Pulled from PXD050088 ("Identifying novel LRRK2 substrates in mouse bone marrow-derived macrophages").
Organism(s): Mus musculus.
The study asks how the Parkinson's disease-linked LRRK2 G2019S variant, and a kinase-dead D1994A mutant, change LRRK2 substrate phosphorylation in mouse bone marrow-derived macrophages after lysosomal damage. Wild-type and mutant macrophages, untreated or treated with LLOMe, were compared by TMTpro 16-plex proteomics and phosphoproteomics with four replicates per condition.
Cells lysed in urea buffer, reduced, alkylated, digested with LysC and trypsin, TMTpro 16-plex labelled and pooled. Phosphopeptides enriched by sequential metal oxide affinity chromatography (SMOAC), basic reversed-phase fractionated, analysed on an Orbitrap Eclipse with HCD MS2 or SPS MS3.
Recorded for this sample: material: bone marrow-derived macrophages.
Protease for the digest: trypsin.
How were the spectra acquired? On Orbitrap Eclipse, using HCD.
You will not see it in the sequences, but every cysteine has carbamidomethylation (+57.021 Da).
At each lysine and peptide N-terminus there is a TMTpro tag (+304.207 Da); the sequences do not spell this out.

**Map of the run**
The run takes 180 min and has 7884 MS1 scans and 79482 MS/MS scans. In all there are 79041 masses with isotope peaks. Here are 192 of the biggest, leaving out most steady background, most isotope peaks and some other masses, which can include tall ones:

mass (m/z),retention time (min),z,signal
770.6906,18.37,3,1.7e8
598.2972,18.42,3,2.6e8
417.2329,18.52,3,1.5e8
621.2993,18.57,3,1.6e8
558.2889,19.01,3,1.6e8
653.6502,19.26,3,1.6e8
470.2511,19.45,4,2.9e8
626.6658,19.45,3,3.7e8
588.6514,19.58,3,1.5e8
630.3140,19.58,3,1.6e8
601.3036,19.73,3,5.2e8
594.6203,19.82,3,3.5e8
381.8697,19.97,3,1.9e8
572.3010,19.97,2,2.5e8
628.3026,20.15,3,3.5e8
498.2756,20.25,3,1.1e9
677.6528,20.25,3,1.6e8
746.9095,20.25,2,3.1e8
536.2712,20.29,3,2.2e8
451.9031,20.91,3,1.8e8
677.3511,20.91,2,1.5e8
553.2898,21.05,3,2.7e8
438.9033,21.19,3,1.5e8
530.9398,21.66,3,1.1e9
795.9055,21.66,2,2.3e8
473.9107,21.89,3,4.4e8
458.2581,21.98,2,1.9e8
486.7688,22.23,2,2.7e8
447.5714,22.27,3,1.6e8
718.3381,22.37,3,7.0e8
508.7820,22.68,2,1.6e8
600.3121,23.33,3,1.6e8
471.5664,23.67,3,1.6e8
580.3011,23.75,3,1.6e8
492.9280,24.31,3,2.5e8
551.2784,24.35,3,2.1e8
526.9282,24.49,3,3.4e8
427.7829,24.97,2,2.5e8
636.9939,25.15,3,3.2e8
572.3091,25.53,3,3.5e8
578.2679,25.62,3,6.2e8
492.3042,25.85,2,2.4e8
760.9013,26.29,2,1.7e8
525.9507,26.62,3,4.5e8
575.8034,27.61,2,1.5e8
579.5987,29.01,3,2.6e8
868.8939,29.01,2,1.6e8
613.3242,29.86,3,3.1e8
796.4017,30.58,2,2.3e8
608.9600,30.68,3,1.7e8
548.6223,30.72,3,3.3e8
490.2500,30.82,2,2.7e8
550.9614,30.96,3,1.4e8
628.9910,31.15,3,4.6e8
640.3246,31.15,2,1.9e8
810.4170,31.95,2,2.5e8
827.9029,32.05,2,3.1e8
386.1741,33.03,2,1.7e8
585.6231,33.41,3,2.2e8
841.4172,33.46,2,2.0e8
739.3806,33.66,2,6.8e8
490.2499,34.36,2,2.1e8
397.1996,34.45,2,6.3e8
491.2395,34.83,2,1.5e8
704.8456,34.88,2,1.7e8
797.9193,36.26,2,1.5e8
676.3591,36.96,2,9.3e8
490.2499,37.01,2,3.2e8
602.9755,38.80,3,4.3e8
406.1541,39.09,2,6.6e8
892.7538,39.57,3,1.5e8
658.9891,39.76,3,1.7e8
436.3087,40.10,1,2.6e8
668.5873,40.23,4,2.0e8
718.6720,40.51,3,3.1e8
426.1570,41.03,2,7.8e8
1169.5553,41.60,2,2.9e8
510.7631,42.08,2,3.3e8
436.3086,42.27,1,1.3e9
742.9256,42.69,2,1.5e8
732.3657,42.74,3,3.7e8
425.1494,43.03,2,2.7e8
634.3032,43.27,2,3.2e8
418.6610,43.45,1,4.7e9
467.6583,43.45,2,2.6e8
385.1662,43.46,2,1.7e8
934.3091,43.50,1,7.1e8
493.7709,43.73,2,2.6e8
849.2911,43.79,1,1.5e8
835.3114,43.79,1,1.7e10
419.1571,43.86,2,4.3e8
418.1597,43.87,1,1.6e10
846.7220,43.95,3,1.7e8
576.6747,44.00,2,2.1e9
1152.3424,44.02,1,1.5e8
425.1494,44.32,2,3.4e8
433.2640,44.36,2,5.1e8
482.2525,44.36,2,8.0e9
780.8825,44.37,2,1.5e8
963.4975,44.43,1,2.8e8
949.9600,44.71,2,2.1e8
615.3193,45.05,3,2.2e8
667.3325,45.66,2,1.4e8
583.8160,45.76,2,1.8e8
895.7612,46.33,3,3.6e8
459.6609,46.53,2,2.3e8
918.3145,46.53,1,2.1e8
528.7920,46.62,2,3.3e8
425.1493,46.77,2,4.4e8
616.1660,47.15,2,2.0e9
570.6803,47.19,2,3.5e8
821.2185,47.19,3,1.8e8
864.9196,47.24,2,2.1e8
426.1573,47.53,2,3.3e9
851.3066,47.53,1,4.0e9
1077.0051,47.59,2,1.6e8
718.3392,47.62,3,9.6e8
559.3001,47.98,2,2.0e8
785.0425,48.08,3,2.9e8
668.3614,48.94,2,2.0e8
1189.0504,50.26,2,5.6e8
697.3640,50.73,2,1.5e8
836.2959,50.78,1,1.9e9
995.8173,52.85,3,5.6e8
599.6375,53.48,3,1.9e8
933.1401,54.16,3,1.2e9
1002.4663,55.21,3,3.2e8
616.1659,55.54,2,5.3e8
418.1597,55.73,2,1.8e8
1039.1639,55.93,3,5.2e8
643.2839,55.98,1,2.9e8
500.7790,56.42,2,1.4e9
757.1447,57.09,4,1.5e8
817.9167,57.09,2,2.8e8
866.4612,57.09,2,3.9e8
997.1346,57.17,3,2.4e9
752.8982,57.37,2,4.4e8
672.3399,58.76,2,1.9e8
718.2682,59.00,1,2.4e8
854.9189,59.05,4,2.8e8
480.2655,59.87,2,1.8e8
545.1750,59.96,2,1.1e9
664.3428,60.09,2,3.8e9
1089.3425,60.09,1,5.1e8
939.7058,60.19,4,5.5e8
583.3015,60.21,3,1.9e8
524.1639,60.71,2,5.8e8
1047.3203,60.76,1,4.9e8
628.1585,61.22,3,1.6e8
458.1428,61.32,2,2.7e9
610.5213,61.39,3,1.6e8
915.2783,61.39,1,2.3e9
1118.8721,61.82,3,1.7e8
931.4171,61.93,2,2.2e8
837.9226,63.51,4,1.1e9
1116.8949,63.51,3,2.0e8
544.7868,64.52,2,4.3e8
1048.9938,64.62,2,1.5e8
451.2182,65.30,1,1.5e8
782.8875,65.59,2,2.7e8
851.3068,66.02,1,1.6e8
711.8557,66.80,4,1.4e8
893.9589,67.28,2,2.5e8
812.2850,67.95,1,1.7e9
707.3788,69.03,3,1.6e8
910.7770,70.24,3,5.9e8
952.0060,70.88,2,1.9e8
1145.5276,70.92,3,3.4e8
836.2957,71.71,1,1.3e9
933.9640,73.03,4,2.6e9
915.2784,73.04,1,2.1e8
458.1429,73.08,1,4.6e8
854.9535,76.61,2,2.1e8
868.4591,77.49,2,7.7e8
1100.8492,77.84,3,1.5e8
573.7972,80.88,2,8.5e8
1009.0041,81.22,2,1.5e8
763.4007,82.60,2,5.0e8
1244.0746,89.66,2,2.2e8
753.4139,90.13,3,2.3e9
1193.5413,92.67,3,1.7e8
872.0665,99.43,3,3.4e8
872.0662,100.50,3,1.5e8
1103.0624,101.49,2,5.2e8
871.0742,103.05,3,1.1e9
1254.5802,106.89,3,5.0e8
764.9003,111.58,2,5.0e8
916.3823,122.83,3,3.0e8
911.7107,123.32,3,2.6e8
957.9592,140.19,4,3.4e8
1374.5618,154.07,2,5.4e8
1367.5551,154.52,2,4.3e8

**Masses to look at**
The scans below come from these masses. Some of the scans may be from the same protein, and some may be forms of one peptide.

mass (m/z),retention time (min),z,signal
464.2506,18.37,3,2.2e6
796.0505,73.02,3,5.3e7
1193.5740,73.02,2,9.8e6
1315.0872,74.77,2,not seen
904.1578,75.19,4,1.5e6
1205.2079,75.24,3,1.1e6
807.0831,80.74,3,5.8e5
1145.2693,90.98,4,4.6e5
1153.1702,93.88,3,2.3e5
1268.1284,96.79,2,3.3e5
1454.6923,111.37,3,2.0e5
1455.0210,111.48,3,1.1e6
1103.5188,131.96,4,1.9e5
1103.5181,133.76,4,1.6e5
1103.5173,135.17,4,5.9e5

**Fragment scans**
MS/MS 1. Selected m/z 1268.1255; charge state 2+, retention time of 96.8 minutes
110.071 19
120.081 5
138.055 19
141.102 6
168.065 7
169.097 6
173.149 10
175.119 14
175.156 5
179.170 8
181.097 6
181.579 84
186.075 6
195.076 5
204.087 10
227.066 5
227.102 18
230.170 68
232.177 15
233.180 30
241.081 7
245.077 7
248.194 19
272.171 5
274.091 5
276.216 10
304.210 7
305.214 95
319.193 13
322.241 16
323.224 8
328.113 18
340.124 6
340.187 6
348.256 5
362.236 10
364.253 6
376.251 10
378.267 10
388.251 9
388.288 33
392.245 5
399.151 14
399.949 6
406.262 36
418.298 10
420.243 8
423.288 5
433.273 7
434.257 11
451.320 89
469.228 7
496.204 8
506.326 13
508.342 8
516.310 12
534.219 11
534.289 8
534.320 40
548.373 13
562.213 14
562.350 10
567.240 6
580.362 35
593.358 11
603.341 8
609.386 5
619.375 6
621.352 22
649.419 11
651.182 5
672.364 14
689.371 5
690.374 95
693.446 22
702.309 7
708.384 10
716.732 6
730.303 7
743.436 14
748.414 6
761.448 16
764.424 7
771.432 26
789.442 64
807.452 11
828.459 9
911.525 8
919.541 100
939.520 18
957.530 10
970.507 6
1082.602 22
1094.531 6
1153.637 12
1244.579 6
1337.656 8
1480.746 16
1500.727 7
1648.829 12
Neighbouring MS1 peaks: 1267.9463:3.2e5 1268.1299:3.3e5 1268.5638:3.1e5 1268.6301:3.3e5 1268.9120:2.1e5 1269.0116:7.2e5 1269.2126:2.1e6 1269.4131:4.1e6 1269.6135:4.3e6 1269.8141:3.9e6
Suggested sequence: TQSS(ph)VPAPDDAYPEIEK
Posterior probability: 0.98
Source protein: Securin (Pttg1, Q9CQJ7)
Ion assignments: 305.214 is cleaved tag, 328.113 is internal-PDD, 340.187 is internal-PEI, 378.267 is a1, 399.151 is internal-APDD, 406.262 is b1, 451.320 is y1, 469.228 is internal-PEIE, 496.204 is internal-PAPDD, 506.326 is a2, 516.310 is b2-18, 534.320 is b2, 562.213 is internal-PDDAY, 562.350 is y2-18, 567.240 is internal-PAPDDA, 580.362 is y2, 593.358 is a3, 603.341 is b3-18, 621.352 is b3, 690.374 is b4-98, 693.446 is y3, 789.442 is b5-98, 919.541 is y5, 957.530 is b7-98, 1082.602 is y6, 1153.637 is y7, 1480.746 is y10, 1648.829 is y12

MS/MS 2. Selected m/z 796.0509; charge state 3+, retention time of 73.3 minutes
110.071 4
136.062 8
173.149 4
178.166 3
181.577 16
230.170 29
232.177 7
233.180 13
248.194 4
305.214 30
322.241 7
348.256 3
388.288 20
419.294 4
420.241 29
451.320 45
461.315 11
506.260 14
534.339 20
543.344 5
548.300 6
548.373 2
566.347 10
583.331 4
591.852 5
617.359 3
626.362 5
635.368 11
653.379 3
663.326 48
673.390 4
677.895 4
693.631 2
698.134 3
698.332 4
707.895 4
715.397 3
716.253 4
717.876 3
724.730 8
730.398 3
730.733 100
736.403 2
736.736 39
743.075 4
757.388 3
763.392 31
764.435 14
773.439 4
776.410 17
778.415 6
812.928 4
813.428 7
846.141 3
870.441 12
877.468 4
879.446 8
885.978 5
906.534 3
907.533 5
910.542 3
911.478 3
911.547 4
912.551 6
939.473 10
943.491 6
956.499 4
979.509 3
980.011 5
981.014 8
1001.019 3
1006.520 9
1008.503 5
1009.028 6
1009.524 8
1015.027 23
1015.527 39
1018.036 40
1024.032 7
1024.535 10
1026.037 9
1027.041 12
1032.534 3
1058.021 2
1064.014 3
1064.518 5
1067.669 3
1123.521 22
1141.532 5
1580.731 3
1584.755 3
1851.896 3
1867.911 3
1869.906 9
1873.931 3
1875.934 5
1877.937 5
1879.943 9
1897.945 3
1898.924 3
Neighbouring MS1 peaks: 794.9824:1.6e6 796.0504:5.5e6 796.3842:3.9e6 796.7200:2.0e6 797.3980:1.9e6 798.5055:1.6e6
Suggested sequence: DQDLYS(ph)DKS(ph)DK
Posterior probability: 0.99
Source protein: Oxysterol-binding protein-related protein 8 (Osbpl8, B9EJ86)
Ion assignments: 305.214 is cleaved tag, 420.241 is b1, 451.320 is y1, 534.339 is y4-98(2+), 548.300 is b2, 566.347 is y2, 583.331 is y4(2+), 591.852 is y5-98(2+), 635.368 is y3-98, 663.326 is b3, 763.392 is prec-98(3+), 776.410 is b4, 778.415 is b8-98(2+), 813.428 is y8-98(2+), 911.478 is a5, 939.473 is b5, 1008.503 is b6-98, 1067.669 is y4-98, 1123.521 is b7-98

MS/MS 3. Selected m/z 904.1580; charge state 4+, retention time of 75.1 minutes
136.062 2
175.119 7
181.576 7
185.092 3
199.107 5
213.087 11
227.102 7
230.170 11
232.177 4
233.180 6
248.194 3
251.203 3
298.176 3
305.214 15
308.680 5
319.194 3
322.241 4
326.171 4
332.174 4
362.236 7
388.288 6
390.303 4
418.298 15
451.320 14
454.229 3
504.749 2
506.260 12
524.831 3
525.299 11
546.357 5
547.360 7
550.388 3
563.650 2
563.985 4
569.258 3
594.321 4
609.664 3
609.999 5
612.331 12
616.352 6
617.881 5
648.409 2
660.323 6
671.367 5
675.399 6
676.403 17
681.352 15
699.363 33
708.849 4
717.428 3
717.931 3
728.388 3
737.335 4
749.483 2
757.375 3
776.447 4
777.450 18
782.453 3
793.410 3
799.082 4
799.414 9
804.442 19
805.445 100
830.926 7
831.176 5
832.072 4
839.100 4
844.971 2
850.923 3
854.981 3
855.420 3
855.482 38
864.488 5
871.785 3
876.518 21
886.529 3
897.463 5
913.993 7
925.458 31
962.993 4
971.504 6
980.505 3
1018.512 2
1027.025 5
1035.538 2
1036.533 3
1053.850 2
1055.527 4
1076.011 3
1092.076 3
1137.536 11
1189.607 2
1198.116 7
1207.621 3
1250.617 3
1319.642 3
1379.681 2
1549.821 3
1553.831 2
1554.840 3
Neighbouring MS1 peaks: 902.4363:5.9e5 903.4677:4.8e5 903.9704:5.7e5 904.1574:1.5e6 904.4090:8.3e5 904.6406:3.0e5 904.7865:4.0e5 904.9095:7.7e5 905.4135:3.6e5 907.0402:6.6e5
Suggested sequence: GYSSPEPDIQDS(ph)S(ph)GS(ph)EAQSVKPSTRR
Posterior probability: 0.90
Source protein: Oxysterol-binding protein-related protein 8 (Osbpl8, B9EJ86)
Ion assignments: 175.119 is y1, 305.214 is cleaved tag, 308.680 is y5(2+), 326.171 is internal-PDI, 362.236 is b1, 454.229 is internal-PDIQ, 524.831 is y6(2+), 525.299 is b2, 569.258 is internal-PDIQD, 594.321 is b3-18, 612.331 is b3, 616.352 is y5, 617.881 is y8(2+), 671.367 is a4, 681.352 is b4-18, 699.363 is b4, 717.428 is y10(2+), 717.931 is y10(2+) 13C, 844.971 is y13-98(2+), 897.463 is a6, 925.458 is b6, 1137.536 is b8, 1250.617 is b9

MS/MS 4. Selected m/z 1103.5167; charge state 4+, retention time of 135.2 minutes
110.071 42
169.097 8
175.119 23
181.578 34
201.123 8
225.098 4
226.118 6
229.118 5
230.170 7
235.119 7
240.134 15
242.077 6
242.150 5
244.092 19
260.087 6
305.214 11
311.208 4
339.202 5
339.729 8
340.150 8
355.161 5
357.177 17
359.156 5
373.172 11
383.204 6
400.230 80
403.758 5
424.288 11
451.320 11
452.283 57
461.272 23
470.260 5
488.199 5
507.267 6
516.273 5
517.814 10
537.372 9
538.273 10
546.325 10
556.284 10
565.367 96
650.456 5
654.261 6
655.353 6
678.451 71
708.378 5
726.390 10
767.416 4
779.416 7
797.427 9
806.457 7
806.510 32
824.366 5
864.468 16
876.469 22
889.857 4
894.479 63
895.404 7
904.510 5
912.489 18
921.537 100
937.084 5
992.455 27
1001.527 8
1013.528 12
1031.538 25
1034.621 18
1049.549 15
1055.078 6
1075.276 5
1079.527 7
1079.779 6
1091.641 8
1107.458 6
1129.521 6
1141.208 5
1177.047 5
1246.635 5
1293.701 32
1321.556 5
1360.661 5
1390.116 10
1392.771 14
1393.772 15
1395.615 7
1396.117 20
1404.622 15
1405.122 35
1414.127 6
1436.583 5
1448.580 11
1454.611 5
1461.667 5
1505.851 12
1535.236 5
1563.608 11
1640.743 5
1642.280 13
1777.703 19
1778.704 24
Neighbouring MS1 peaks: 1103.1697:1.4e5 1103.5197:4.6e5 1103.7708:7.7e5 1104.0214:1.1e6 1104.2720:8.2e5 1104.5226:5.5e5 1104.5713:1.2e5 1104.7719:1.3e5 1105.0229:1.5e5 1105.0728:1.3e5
Suggested sequence: FILQDLGSDVIPEDDEERGELYDDVDHPAAVSS(ph)PQR
Posterior probability: 0.85
Other contenders: FILQDLGSDVIPEDDEERGELYDDVDHPAAVS(ph)SPQR 0.15
Source protein: Src kinase-associated phosphoprotein 2 (Skap2, Q3UND0)
Ion assignments, assuming the first: 110.071 is imm H, 169.097 is internal-PA, 175.119 is y1, 201.123 is internal-DL-28, 226.118 is internal-PQ, 229.118 is internal-DL, 235.119 is internal-HP, 240.134 is internal-PAA, 242.077 is internal-GSD-18, 242.150 is internal-LQ, 244.092 is internal-QD, 260.087 is internal-GSD, 305.214 is cleaved tag, 339.202 is internal-PAAV, 357.177 is internal-LQD, 359.156 is internal-GSDV, 373.172 is internal-DLGS, 383.204 is y3-17, 400.230 is y3, 424.288 is a1, 452.283 is b1, 470.260 is internal-ILQD, 516.273 is y10-98(2+), 537.372 is a2, 556.284 is y5-98, 565.367 is b2, 650.456 is a3, 654.261 is y5, 655.353 is y6-98, 678.451 is b3, 726.390 is y7-98, 797.427 is y8-98, 806.510 is b4, 824.366 is y7, 894.479 is y9-98, 895.404 is y8, 904.510 is b5-17, 921.537 is b5, 992.455 is y9, 1031.538 is y10-98, 1034.621 is b6, 1091.641 is b7, 1129.521 is y10, 1293.701 is b9, 1360.661 is y13-98, 1392.771 is b10, 1393.772 is b10 13C, 1404.622 is y25-98(2+), 1405.122 is y25-98(2+) 13C, 1505.851 is b11

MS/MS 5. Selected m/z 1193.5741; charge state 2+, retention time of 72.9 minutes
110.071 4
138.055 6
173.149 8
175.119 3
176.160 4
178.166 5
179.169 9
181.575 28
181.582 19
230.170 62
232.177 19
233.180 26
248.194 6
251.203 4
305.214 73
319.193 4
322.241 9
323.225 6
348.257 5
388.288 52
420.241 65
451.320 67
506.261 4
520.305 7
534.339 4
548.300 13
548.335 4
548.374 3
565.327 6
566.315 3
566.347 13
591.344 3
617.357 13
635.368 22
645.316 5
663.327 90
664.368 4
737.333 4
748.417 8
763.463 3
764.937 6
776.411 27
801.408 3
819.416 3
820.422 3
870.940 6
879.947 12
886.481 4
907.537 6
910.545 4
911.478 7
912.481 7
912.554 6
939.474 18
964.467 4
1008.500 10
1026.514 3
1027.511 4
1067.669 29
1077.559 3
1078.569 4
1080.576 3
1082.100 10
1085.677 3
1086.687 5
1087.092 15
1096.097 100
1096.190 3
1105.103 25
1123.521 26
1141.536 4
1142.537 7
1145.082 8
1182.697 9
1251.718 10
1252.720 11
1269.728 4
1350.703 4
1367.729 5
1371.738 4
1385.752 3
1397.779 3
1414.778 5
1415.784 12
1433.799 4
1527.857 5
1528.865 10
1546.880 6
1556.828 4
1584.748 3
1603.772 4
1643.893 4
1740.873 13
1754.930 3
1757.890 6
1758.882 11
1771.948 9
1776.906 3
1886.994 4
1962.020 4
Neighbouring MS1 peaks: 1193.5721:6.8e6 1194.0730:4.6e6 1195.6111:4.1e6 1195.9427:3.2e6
Same neutral mass as scan 2, in a different charge state and at about the same time. Shared peaks include scan 2's b1, b2, b3, b4, b5, y1 and y2.
Suggested sequence: DQDLYS(ph)DKS(ph)DK
Posterior probability: 0.99
Source protein: Oxysterol-binding protein-related protein 8 (Osbpl8, B9EJ86)
Ion assignments: 305.214 is cleaved tag, 420.241 is b1, 451.320 is y1, 520.305 is a2, 548.300 is b2, 548.335 is y2-18, 566.347 is y2, 635.368 is y3-98, 645.316 is b3-18, 663.327 is b3, 748.417 is a4, 776.411 is b4, 870.940 is y9-98(2+), 911.478 is a5, 912.481 is a5 13C, 939.474 is b5, 1008.500 is b6-98, 1067.669 is y4-98, 1123.521 is b7-98, 1182.697 is y5-98, 1740.873 is y9-98

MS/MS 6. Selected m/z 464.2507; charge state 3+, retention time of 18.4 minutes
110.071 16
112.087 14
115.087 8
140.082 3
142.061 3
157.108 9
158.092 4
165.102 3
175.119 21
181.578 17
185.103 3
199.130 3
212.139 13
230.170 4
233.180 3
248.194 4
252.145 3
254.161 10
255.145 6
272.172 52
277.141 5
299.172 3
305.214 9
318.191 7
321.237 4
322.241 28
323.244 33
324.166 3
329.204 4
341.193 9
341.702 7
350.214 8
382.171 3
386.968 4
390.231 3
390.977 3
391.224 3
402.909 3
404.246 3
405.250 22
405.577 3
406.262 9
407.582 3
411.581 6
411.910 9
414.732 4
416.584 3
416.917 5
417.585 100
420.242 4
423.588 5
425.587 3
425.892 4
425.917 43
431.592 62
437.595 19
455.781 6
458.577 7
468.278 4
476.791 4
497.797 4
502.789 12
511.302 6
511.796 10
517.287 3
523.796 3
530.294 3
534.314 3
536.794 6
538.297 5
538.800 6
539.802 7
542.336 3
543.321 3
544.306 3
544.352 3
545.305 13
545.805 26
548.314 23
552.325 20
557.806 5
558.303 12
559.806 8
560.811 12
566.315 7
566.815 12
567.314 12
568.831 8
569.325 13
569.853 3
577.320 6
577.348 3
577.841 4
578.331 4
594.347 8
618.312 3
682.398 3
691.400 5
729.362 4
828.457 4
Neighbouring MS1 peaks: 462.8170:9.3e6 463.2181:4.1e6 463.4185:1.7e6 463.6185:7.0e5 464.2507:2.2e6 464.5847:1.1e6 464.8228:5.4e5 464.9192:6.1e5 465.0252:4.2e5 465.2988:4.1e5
Suggested sequence: THRPRS(ph)PR
Posterior probability: 0.99
Source protein: Ataxin-2 (Atxn2, O70305)
Ion assignments: 110.071 is imm H, 112.087 is imm R-17, 157.108 is y1-18, 158.092 is y1-17, 175.119 is y1, 254.161 is y2-18, 255.145 is y2-17, 272.172 is y2, 305.214 is cleaved tag, 341.193 is y3-98, 341.702 is b3-17(2+), 350.214 is b3(2+), 390.231 is b4-17(2+), 406.262 is b1, 431.592 is prec-98(3+), 458.577 is prec-17(3+), 468.278 is b5-17(2+), 476.791 is b5(2+), 511.302 is b6-98(2+), 543.321 is b2, 594.347 is y5-98, 682.398 is b3-17

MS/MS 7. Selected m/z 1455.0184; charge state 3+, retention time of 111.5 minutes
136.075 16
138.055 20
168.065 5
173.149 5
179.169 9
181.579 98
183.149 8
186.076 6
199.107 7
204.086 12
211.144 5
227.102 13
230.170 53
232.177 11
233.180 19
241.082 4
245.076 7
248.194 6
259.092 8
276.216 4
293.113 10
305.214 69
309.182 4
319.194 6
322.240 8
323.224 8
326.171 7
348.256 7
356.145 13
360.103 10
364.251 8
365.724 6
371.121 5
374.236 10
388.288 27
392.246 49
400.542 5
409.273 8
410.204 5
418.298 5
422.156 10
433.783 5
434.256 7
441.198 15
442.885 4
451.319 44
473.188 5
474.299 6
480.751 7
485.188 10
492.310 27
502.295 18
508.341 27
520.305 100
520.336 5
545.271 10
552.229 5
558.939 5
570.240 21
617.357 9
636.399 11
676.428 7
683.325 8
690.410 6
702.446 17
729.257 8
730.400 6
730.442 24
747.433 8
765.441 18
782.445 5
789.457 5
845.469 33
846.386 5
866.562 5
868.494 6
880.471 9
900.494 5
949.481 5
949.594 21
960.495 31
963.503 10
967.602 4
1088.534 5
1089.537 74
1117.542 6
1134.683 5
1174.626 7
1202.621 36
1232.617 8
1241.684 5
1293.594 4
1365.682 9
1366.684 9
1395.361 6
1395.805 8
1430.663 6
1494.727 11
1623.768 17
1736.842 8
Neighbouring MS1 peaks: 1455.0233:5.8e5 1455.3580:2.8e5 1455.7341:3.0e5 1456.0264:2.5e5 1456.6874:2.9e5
Suggested sequence: SQPIDDEIYEELPEEEEDTAS(ph)VKM(ox)DEQGK via the M+1 peak
Posterior probability: 0.65
Other contenders: SQPIDDEIYEELPEEEEDT(ph)ASVKM(ox)DEQGK via the M+1 peak 0.35
Source protein: Src kinase-associated phosphoprotein 2 (Skap2, Q3UND0)
Ion assignments, assuming the first: 136.075 is imm Y, 183.149 is internal-PI-28, 199.107 is internal-PE-28, 211.144 is internal-PI, 227.102 is internal-PE, 241.082 is internal-EE-18, 245.076 is internal-DE, 259.092 is internal-EE, 293.113 is internal-YE, 305.214 is cleaved tag, 326.171 is internal-PID, 356.145 is internal-PEE, 360.103 is internal-DDE, 364.251 is a1, 392.246 is b1, 422.156 is internal-YEE, 441.198 is internal-PIDD, 451.319 is y1, 473.188 is internal-IDDE, 485.188 is internal-PEEE, 492.310 is a2, 502.295 is b2-18, 508.341 is y2, 520.305 is b2, 570.240 is internal-PIDDE, 617.357 is b3, 636.399 is y3, 683.325 is internal-PIDDEI, 702.446 is a4, 729.257 is internal-PEEEED, 730.400 is y7(2+), 730.442 is b4, 747.433 is y4-18, 765.441 is y4, 845.469 is b5, 880.471 is y5, 900.494 is y11-98(2+), 949.481 is y11(2+), 960.495 is b6, 963.503 is y6-64, 1089.537 is b7, 1174.626 is a8, 1202.621 is b8, 1365.682 is b9, 1366.684 is b9 13C, 1395.805 is y7-64, 1494.727 is b10, 1623.768 is b11, 1736.842 is b12

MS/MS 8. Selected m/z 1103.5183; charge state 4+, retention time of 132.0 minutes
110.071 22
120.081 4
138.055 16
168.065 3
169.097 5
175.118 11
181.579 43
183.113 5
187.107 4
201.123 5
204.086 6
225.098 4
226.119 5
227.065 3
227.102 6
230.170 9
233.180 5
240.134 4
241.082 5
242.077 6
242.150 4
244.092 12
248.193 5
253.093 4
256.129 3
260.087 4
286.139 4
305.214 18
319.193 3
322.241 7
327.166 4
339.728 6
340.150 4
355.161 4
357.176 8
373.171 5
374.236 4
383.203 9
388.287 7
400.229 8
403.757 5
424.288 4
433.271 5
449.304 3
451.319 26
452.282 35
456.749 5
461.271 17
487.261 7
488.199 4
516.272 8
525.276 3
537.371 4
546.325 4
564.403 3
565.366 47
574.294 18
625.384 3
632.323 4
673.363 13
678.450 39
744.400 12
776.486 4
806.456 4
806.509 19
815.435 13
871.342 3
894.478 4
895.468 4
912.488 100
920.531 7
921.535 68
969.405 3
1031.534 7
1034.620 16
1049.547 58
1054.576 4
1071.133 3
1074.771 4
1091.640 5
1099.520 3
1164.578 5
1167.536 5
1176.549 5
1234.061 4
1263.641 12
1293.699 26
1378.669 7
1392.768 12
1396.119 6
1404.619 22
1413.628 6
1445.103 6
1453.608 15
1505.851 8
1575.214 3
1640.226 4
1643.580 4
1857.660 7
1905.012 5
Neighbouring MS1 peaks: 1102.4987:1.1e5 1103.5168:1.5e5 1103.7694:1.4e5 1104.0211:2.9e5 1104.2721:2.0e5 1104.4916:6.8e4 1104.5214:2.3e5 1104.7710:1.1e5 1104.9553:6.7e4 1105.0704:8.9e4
The same precursor as scan 4, but 3 min earlier. A modification may sit on another residue here, which would move the fragments between the two sites. The peaks in common include scan 4's b5, b6, b7, b9, b10, b11, y1 and y3.
Suggested sequence: FILQDLGSDVIPEDDEERGELY(ph)DDVDHPAAVSSPQR
Posterior probability: 0.99
Source protein: Src kinase-associated phosphoprotein 2 (Skap2, Q3UND0)
Ion assignments: 110.071 is imm H, 120.081 is imm F, 169.097 is internal-PA, 175.118 is y1, 187.107 is internal-VS, 225.098 is internal-DH-28, 226.119 is internal-PQ, 227.102 is internal-PE, 240.134 is internal-PAA, 242.077 is internal-GSD-18, 242.150 is internal-LQ, 244.092 is internal-QD, 253.093 is internal-DH, 260.087 is internal-GSD, 286.139 is internal-DLG, 305.214 is cleaved tag, 357.176 is internal-LQD, 373.171 is internal-DLGS, 383.203 is y3-17, 400.229 is y3, 424.288 is a1, 452.282 is b1, 456.749 is y9(2+), 487.261 is y4, 516.272 is y10-18(2+), 525.276 is y10(2+), 537.371 is a2, 565.366 is b2, 574.294 is y5, 632.323 is y12(2+), 673.363 is y6, 678.450 is b3, 744.400 is y7, 806.509 is b4, 815.435 is y8, 894.478 is y9-18, 895.468 is y9-17, 912.488 is y9, 921.535 is b5, 969.405 is y25(3+), 1031.534 is y10-18, 1034.620 is b6, 1049.547 is y10, 1091.640 is b7, 1164.578 is y11, 1263.641 is y12, 1293.699 is b9, 1378.669 is y13, 1392.768 is b10, 1445.103 is y25-17(2+), 1453.608 is y25(2+), 1505.851 is b11

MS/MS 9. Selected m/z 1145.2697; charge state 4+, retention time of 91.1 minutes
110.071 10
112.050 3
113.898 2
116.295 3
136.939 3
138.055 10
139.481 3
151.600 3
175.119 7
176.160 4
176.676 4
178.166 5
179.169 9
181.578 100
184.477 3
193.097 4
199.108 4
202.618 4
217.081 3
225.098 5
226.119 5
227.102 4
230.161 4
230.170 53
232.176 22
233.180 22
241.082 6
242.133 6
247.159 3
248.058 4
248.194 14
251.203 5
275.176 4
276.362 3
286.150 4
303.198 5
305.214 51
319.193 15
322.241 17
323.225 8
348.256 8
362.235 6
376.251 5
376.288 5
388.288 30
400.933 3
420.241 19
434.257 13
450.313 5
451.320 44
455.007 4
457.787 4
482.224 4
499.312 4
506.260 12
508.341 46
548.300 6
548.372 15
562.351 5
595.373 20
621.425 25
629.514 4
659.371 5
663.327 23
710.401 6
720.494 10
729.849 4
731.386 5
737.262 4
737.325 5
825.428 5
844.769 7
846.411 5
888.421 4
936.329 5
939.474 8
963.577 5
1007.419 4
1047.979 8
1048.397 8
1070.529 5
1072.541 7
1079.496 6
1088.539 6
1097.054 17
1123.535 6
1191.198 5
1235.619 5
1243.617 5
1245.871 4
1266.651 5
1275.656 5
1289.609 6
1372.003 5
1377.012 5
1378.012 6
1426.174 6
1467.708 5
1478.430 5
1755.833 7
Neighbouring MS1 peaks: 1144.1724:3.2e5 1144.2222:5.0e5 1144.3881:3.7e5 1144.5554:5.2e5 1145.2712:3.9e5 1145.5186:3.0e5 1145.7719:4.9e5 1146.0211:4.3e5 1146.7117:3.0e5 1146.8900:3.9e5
Relative to scan 5, this peptide measures about 2191.92 Da heavier. Recurring here: that scan's b1, b2, b3, b5 and y1.
Suggested sequence: DQDLYS(ph)DKS(ph)DKENDPEHDES(ph)DNEVLGK
Posterior probability: 0.75
Source protein: Oxysterol-binding protein-related protein 8 (Osbpl8, B9EJ86), if the peptide is right
Ion assignments: 110.071 is imm H, 305.214 is cleaved tag, 420.241 is b1, 451.320 is y1, 508.341 is y2, 548.300 is b2, 621.425 is y3, 663.327 is b3, 720.494 is y4, 939.474 is b5, 963.577 is y6

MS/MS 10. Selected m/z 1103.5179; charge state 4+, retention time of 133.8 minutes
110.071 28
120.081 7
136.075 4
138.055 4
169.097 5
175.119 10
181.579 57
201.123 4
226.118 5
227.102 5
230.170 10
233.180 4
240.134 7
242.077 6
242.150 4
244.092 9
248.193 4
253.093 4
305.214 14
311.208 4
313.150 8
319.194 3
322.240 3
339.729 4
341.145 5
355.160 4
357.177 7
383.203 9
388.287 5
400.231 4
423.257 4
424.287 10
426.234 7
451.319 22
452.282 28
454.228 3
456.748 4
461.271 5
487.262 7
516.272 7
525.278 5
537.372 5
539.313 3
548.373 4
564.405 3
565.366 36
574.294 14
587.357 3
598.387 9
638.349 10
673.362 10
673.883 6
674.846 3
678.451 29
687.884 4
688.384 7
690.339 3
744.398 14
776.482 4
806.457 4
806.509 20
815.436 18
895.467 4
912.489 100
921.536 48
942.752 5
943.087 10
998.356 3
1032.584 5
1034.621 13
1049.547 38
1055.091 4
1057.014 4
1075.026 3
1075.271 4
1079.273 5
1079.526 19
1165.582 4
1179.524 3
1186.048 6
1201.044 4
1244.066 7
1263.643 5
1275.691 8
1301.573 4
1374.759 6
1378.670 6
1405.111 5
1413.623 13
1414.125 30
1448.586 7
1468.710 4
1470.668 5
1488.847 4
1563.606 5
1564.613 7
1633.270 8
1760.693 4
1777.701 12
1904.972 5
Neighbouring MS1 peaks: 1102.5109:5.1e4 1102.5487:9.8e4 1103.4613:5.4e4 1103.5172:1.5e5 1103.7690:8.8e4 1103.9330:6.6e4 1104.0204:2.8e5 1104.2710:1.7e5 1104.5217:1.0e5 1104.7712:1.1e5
The same precursor as scan 8, but 2 min later. A modification may sit on another residue here, which would move the fragments between the two sites. Shared peaks include scan 8's y7, y8, y9, y9(2+), y10, y10(2+), y12 and y13.
Suggested sequence: FILQDLGS(ph)DVIPEDDEERGELYDDVDHPAAVSSPQR
Posterior probability: 0.99
Source protein: Src kinase-associated phosphoprotein 2 (Skap2, Q3UND0)
Ion assignments: 110.071 is imm H, 120.081 is imm F, 136.075 is imm Y, 169.097 is internal-PA, 175.119 is y1, 226.118 is internal-PQ, 227.102 is internal-PE, 240.134 is internal-PAA, 242.150 is internal-LQ, 244.092 is internal-QD, 253.093 is internal-DH, 305.214 is cleaved tag, 313.150 is internal-SPQ, 357.177 is internal-LQD, 383.203 is y3-17, 400.231 is y3, 424.287 is a1, 426.234 is internal-PAAVS, 452.282 is b1, 456.748 is y9(2+), 487.262 is y4, 516.272 is y10-18(2+), 525.278 is y10(2+), 537.372 is a2, 565.366 is b2, 574.294 is y5, 673.362 is y6, 678.451 is b3, 744.398 is y7, 806.509 is b4, 815.436 is y8, 895.467 is y9-17, 912.489 is y9, 921.536 is b5, 942.752 is y25(3+), 943.087 is y25(3+) 13C, 1034.621 is b6, 1049.547 is y10, 1263.643 is y12, 1275.691 is b9-98, 1374.759 is b10-98, 1378.670 is y13, 1405.111 is y25-17(2+), 1413.623 is y25(2+), 1414.125 is y25(2+) 13C

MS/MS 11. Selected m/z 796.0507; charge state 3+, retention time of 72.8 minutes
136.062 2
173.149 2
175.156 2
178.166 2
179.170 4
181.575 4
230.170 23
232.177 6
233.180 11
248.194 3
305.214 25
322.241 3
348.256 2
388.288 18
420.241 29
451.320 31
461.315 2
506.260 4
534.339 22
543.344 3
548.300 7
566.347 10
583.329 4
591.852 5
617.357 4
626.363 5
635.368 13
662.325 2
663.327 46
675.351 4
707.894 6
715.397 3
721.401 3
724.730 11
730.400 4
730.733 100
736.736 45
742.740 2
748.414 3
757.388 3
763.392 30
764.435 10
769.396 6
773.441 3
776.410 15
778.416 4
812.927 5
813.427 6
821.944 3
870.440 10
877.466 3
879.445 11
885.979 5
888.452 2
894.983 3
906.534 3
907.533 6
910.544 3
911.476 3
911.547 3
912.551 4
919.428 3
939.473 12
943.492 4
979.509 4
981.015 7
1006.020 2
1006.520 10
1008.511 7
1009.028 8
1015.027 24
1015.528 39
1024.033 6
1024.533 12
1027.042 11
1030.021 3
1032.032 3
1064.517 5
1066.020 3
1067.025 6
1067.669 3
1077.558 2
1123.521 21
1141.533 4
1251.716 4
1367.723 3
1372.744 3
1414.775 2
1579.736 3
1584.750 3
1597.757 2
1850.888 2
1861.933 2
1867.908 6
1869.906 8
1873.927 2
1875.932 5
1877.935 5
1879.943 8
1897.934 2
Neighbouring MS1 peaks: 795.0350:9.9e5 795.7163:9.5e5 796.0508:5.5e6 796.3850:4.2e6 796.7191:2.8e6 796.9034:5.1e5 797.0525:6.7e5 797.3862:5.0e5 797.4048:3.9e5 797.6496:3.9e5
The same precursor as scan 2 and at about the same time. Recurring here: scan 2's b1, b2, b3, b4, b5, y1, y2 and y4(2+).
Suggested sequence: DQDLYS(ph)DKS(ph)DK
Posterior probability: 0.99
Source protein: Oxysterol-binding protein-related protein 8 (Osbpl8, B9EJ86)
Ion assignments: 305.214 is cleaved tag, 420.241 is b1, 451.320 is y1, 534.339 is y4-98(2+), 548.300 is b2, 566.347 is y2, 583.329 is y4(2+), 591.852 is y5-98(2+), 635.368 is y3-98, 663.327 is b3, 675.351 is y6-98(2+), 748.414 is a4, 763.392 is prec-98(3+), 776.410 is b4, 778.416 is b8-98(2+), 813.427 is y8-98(2+), 911.476 is a5, 919.428 is b10-98(2+), 939.473 is b5, 1067.669 is y4-98, 1123.521 is b7-98

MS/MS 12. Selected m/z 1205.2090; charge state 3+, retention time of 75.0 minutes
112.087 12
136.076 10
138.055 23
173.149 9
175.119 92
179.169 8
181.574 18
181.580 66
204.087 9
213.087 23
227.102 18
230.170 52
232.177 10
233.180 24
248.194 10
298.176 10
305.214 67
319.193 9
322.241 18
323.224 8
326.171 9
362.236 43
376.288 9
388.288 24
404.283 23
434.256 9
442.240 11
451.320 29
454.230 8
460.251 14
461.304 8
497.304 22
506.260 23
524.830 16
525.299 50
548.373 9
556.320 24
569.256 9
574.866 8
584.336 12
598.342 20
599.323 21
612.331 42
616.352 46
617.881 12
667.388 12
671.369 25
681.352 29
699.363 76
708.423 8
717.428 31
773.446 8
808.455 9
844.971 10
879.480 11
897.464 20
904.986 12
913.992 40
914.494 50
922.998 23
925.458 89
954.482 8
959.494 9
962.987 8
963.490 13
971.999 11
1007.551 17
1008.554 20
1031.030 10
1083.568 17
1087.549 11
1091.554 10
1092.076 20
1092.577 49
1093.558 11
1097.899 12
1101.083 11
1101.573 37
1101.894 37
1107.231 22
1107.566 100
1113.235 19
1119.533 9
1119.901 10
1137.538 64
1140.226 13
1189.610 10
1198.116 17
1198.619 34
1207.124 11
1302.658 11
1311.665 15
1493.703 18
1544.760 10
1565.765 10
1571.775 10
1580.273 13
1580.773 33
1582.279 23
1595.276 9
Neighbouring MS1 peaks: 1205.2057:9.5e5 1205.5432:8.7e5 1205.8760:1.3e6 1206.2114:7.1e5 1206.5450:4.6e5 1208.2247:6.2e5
The same neutral mass as scan 3, in a different charge state and at about the same time. Recurring here: that scan's b4, b6, b8, y1, y5, y6(2+), y8(2+) and y10(2+).
Suggested sequence: GYSSPEPDIQDS(ph)S(ph)GS(ph)EAQSVKPSTRR
Posterior probability: 0.85
Other contenders: GYSSPEPDIQDS(ph)S(ph)GSEAQS(ph)VKPSTRR 0.10
Source protein: Oxysterol-binding protein-related protein 8 (Osbpl8, B9EJ86)
Ion assignments, assuming the first: 112.087 is imm R-17, 136.076 is imm Y, 175.119 is y1, 305.214 is cleaved tag, 326.171 is internal-PDI, 362.236 is b1, 442.240 is internal-PSTR, 454.230 is internal-PDIQ, 497.304 is a2, 524.830 is y6(2+), 525.299 is b2, 569.256 is internal-PDIQD, 584.336 is a3, 598.342 is y5-18, 599.323 is y5-17, 612.331 is b3, 616.352 is y5, 617.881 is y8(2+), 671.369 is a4, 681.352 is b4-18, 699.363 is b4, 708.423 is y10-18(2+), 717.428 is y10(2+), 844.971 is y13-98(2+), 897.464 is a6, 925.458 is b6, 1119.533 is b8-18, 1137.538 is b8, 1493.703 is b11

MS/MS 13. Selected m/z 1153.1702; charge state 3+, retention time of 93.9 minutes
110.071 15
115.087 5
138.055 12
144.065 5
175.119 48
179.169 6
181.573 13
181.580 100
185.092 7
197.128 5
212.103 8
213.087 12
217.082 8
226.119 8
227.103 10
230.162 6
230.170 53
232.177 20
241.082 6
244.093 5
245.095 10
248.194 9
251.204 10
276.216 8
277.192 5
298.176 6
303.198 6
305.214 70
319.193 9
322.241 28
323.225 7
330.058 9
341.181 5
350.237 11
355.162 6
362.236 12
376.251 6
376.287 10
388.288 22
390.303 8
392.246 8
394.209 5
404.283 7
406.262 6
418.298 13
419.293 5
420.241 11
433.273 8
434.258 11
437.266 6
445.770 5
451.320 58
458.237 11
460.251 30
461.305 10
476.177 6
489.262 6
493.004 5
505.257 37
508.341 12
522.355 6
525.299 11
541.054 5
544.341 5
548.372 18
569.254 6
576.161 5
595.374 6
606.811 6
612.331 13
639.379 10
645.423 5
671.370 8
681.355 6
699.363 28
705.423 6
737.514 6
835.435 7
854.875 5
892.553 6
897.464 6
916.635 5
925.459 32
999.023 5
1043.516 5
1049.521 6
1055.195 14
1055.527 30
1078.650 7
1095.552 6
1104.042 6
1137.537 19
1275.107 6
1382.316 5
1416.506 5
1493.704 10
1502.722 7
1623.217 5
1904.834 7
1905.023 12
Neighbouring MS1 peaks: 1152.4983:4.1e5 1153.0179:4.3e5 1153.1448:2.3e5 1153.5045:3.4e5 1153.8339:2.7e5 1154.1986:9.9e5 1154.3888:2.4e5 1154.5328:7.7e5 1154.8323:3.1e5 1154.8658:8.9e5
Against scan 3, the neutral mass is about 156.11 Da lighter. Recurring here: scan 3's b1, b2, b3, b4, b6, b8 and y1. Moved by the same mass, divided by the ion's charge: that scan's y10(2+) to 639.379 (y9(2+) here).
Suggested sequence: GYSSPEPDIQDS(ph)S(ph)GS(ph)EAQSVKPSTR
Posterior probability: 0.85
Source protein: Oxysterol-binding protein-related protein 8 (Osbpl8, B9EJ86)
Ion assignments: 175.119 is y1, 305.214 is cleaved tag, 362.236 is b1, 460.251 is y4, 525.299 is b2, 612.331 is b3, 639.379 is y9(2+), 671.370 is a4, 681.355 is b4-18, 699.363 is b4, 892.553 is y5, 897.464 is a6, 925.459 is b6, 1078.650 is y7, 1137.537 is b8, 1493.704 is b11

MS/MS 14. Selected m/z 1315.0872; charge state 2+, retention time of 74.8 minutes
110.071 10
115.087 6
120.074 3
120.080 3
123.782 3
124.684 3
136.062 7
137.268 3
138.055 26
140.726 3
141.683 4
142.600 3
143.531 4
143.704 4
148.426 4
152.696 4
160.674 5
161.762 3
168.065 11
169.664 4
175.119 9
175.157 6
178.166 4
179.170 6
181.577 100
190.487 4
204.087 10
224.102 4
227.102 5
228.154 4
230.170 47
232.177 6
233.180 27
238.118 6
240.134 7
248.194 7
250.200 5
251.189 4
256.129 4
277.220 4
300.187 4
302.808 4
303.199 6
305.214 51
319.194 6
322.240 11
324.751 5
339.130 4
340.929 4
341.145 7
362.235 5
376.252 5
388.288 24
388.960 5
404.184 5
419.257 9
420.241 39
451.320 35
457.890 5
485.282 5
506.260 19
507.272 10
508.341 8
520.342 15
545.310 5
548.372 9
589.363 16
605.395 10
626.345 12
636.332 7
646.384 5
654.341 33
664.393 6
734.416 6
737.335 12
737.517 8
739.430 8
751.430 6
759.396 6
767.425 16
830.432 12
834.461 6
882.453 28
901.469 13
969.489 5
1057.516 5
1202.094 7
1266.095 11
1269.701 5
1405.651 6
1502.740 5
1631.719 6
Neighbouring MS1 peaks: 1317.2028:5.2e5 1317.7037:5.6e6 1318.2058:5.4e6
Suggested sequence: DSFIDSSSSSSNCTSGSS(ph)K via the M+1 peak
Posterior probability: 0.80
Source protein: Ataxin-2 (Atxn2, O70305), if the peptide is right
Ion assignments: 120.080 is imm F, 305.214 is cleaved tag, 420.241 is b1, 451.320 is y1, 507.272 is b2, 520.342 is y2-98, 626.345 is a3, 636.332 is b3-18, 654.341 is b3, 664.393 is y4-98, 739.430 is a4, 751.430 is y5-98, 767.425 is b4, 882.453 is b5, 969.489 is b6

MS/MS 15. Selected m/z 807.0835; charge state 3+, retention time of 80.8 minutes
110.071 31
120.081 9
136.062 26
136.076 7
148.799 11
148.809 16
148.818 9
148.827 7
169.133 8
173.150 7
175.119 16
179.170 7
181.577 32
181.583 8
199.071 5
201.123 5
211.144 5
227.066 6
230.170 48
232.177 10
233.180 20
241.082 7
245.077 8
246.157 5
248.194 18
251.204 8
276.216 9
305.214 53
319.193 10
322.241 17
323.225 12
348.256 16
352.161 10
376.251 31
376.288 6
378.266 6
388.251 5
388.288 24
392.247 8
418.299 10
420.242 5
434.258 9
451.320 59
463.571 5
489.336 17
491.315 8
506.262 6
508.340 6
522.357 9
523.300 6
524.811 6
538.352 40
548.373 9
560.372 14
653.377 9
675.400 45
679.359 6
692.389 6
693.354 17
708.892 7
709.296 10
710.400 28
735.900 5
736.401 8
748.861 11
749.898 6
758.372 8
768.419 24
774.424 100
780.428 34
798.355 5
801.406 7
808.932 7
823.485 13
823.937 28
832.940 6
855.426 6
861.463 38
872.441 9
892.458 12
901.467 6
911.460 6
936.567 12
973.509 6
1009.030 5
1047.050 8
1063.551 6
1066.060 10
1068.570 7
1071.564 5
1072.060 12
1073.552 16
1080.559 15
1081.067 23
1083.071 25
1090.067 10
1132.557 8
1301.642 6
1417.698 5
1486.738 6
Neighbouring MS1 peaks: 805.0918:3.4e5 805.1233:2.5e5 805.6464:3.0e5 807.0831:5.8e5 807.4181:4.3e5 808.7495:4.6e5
Suggested sequence: ALADGEPDRSS(ph)LLGDSK
Posterior probability: 0.70
Other contenders: ALADGEPDRS(ph)SLLGDSK 0.30
Source protein: Oxysterol-binding protein-related protein 8 (Osbpl8, B9EJ86)
Ion assignments, assuming the first: 305.214 is cleaved tag, 348.256 is a1, 376.251 is b1, 451.320 is y1, 489.336 is b2, 538.352 is y2, 560.372 is b3, 653.377 is y3, 675.400 is b4, 692.389 is y4-18, 693.354 is b11-98(2+), 710.400 is y4, 749.898 is b12-98(2+), 774.424 is prec-98(3+), 801.406 is prec-17(3+), 823.485 is y5, 823.937 is y13-98(2+), 855.426 is b13(2+), 861.463 is b6, 892.458 is b15-98(2+), 936.567 is y6, 973.509 is y16-98(2+), 1073.552 is b8

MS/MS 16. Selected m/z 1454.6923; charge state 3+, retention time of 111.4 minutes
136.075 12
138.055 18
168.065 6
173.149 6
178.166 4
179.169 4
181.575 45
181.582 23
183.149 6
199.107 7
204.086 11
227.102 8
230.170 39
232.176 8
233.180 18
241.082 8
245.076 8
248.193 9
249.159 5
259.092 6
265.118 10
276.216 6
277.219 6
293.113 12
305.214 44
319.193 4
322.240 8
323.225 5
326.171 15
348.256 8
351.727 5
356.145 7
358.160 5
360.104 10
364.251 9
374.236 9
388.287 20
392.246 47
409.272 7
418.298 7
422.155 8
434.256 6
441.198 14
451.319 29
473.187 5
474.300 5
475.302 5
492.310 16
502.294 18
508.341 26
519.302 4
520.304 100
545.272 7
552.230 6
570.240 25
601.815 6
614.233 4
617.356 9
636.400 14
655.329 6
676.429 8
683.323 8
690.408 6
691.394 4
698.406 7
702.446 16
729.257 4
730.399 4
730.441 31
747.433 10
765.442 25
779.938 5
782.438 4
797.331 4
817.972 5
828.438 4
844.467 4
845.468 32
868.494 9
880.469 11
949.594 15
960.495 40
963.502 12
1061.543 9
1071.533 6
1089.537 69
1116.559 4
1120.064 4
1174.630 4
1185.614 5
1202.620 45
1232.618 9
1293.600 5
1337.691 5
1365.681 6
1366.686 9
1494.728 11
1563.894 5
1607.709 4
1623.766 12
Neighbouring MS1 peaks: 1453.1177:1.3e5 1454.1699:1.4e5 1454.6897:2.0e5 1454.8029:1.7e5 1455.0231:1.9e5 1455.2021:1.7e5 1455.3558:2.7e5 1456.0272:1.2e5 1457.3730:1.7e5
Suggested sequence: SQPIDDEIYEELPEEEEDTAS(ph)VKM(ox)DEQGK
Posterior probability: 0.55
Other contenders: SQPIDDEIYEELPEEEEDT(ph)ASVKM(ox)DEQGK 0.40
Source protein: Src kinase-associated phosphoprotein 2 (Skap2, Q3UND0)
Ion assignments, assuming the first: 136.075 is imm Y, 199.107 is internal-PE-28, 227.102 is internal-PE, 241.082 is internal-EE-18, 245.076 is internal-DE, 259.092 is internal-EE, 265.118 is internal-YE-28, 293.113 is internal-YE, 305.214 is cleaved tag, 326.171 is internal-PID, 356.145 is internal-PEE, 358.160 is internal-DEI, 360.104 is internal-DDE, 364.251 is a1, 392.246 is b1, 422.155 is internal-YEE, 441.198 is internal-PIDD, 451.319 is y1, 473.187 is internal-IDDE, 492.310 is a2, 502.294 is b2-18, 508.341 is y2, 520.304 is b2, 570.240 is internal-PIDDE, 614.233 is internal-PEEEE, 617.356 is b3, 636.400 is y3, 683.323 is internal-PIDDEI, 702.446 is a4, 729.257 is internal-PEEEED, 730.441 is b4, 747.433 is y4-18, 765.442 is y4, 779.938 is y8(2+), 828.438 is b5-17, 845.468 is b5, 880.469 is y5, 960.495 is b6, 963.502 is y6-64, 1061.543 is a7, 1089.537 is b7, 1174.630 is a8, 1202.620 is b8, 1337.691 is a9, 1365.681 is b9, 1366.686 is b9 13C, 1494.728 is b10, 1623.766 is b11

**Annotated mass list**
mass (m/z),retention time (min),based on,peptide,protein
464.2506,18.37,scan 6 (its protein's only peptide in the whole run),THRPRS(ph)PR,Atxn2 (rests on one peptide)
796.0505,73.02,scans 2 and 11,DQDLYS(ph)DKS(ph)DK,Osbpl8
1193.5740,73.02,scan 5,DQDLYS(ph)DKS(ph)DK,Osbpl8
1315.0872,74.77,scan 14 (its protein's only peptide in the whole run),DSFIDSSSSSSNCTSGSS(ph)K via the M+1 peak (uncertain),"Atxn2, if the peptide is right (rests on one peptide)"
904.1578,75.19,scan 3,GYSSPEPDIQDS(ph)S(ph)GS(ph)EAQSVKPSTRR,Osbpl8
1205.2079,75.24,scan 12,GYSSPEPDIQDS(ph)S(ph)GS(ph)EAQSVKPSTRR (site uncertain),Osbpl8
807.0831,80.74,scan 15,ALADGEPDRSS(ph)LLGDSK (site uncertain),Osbpl8
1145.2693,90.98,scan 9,DQDLYS(ph)DKS(ph)DKENDPEHDES(ph)DNEVLGK (uncertain),"Osbpl8, if the peptide is right"
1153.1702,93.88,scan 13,GYSSPEPDIQDS(ph)S(ph)GS(ph)EAQSVKPSTR,Osbpl8
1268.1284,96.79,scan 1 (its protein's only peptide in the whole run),TQSS(ph)VPAPDDAYPEIEK,Pttg1 (rests on one peptide)
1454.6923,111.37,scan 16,SQPIDDEIYEELPEEEEDTAS(ph)VKM(ox)DEQGK (site uncertain),Skap2
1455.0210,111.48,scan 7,SQPIDDEIYEELPEEEEDTAS(ph)VKM(ox)DEQGK via the M+1 peak (site uncertain),Skap2
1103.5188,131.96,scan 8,FILQDLGSDVIPEDDEERGELY(ph)DDVDHPAAVSSPQR,Skap2
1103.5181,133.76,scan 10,FILQDLGS(ph)DVIPEDDEERGELYDDVDHPAAVSSPQR,Skap2
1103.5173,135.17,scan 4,FILQDLGSDVIPEDDEERGELYDDVDHPAAVSS(ph)PQR (site uncertain),Skap2

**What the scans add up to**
- Scans 2, 3, 5, 11, 12, 13 and 15: 4 peptides of Oxysterol-binding protein-related protein 8 (Osbpl8, B9EJ86). These scans cover residues 4-20, 323-333 and 796-821 of its 889 residues. Scan 9 may belong here too.
- Scans 4, 7, 8, 10 and 16: 2 peptides of Src kinase-associated phosphoprotein 2 (Skap2, Q3UND0). These scans cover residues 216-280 of its 358 residues.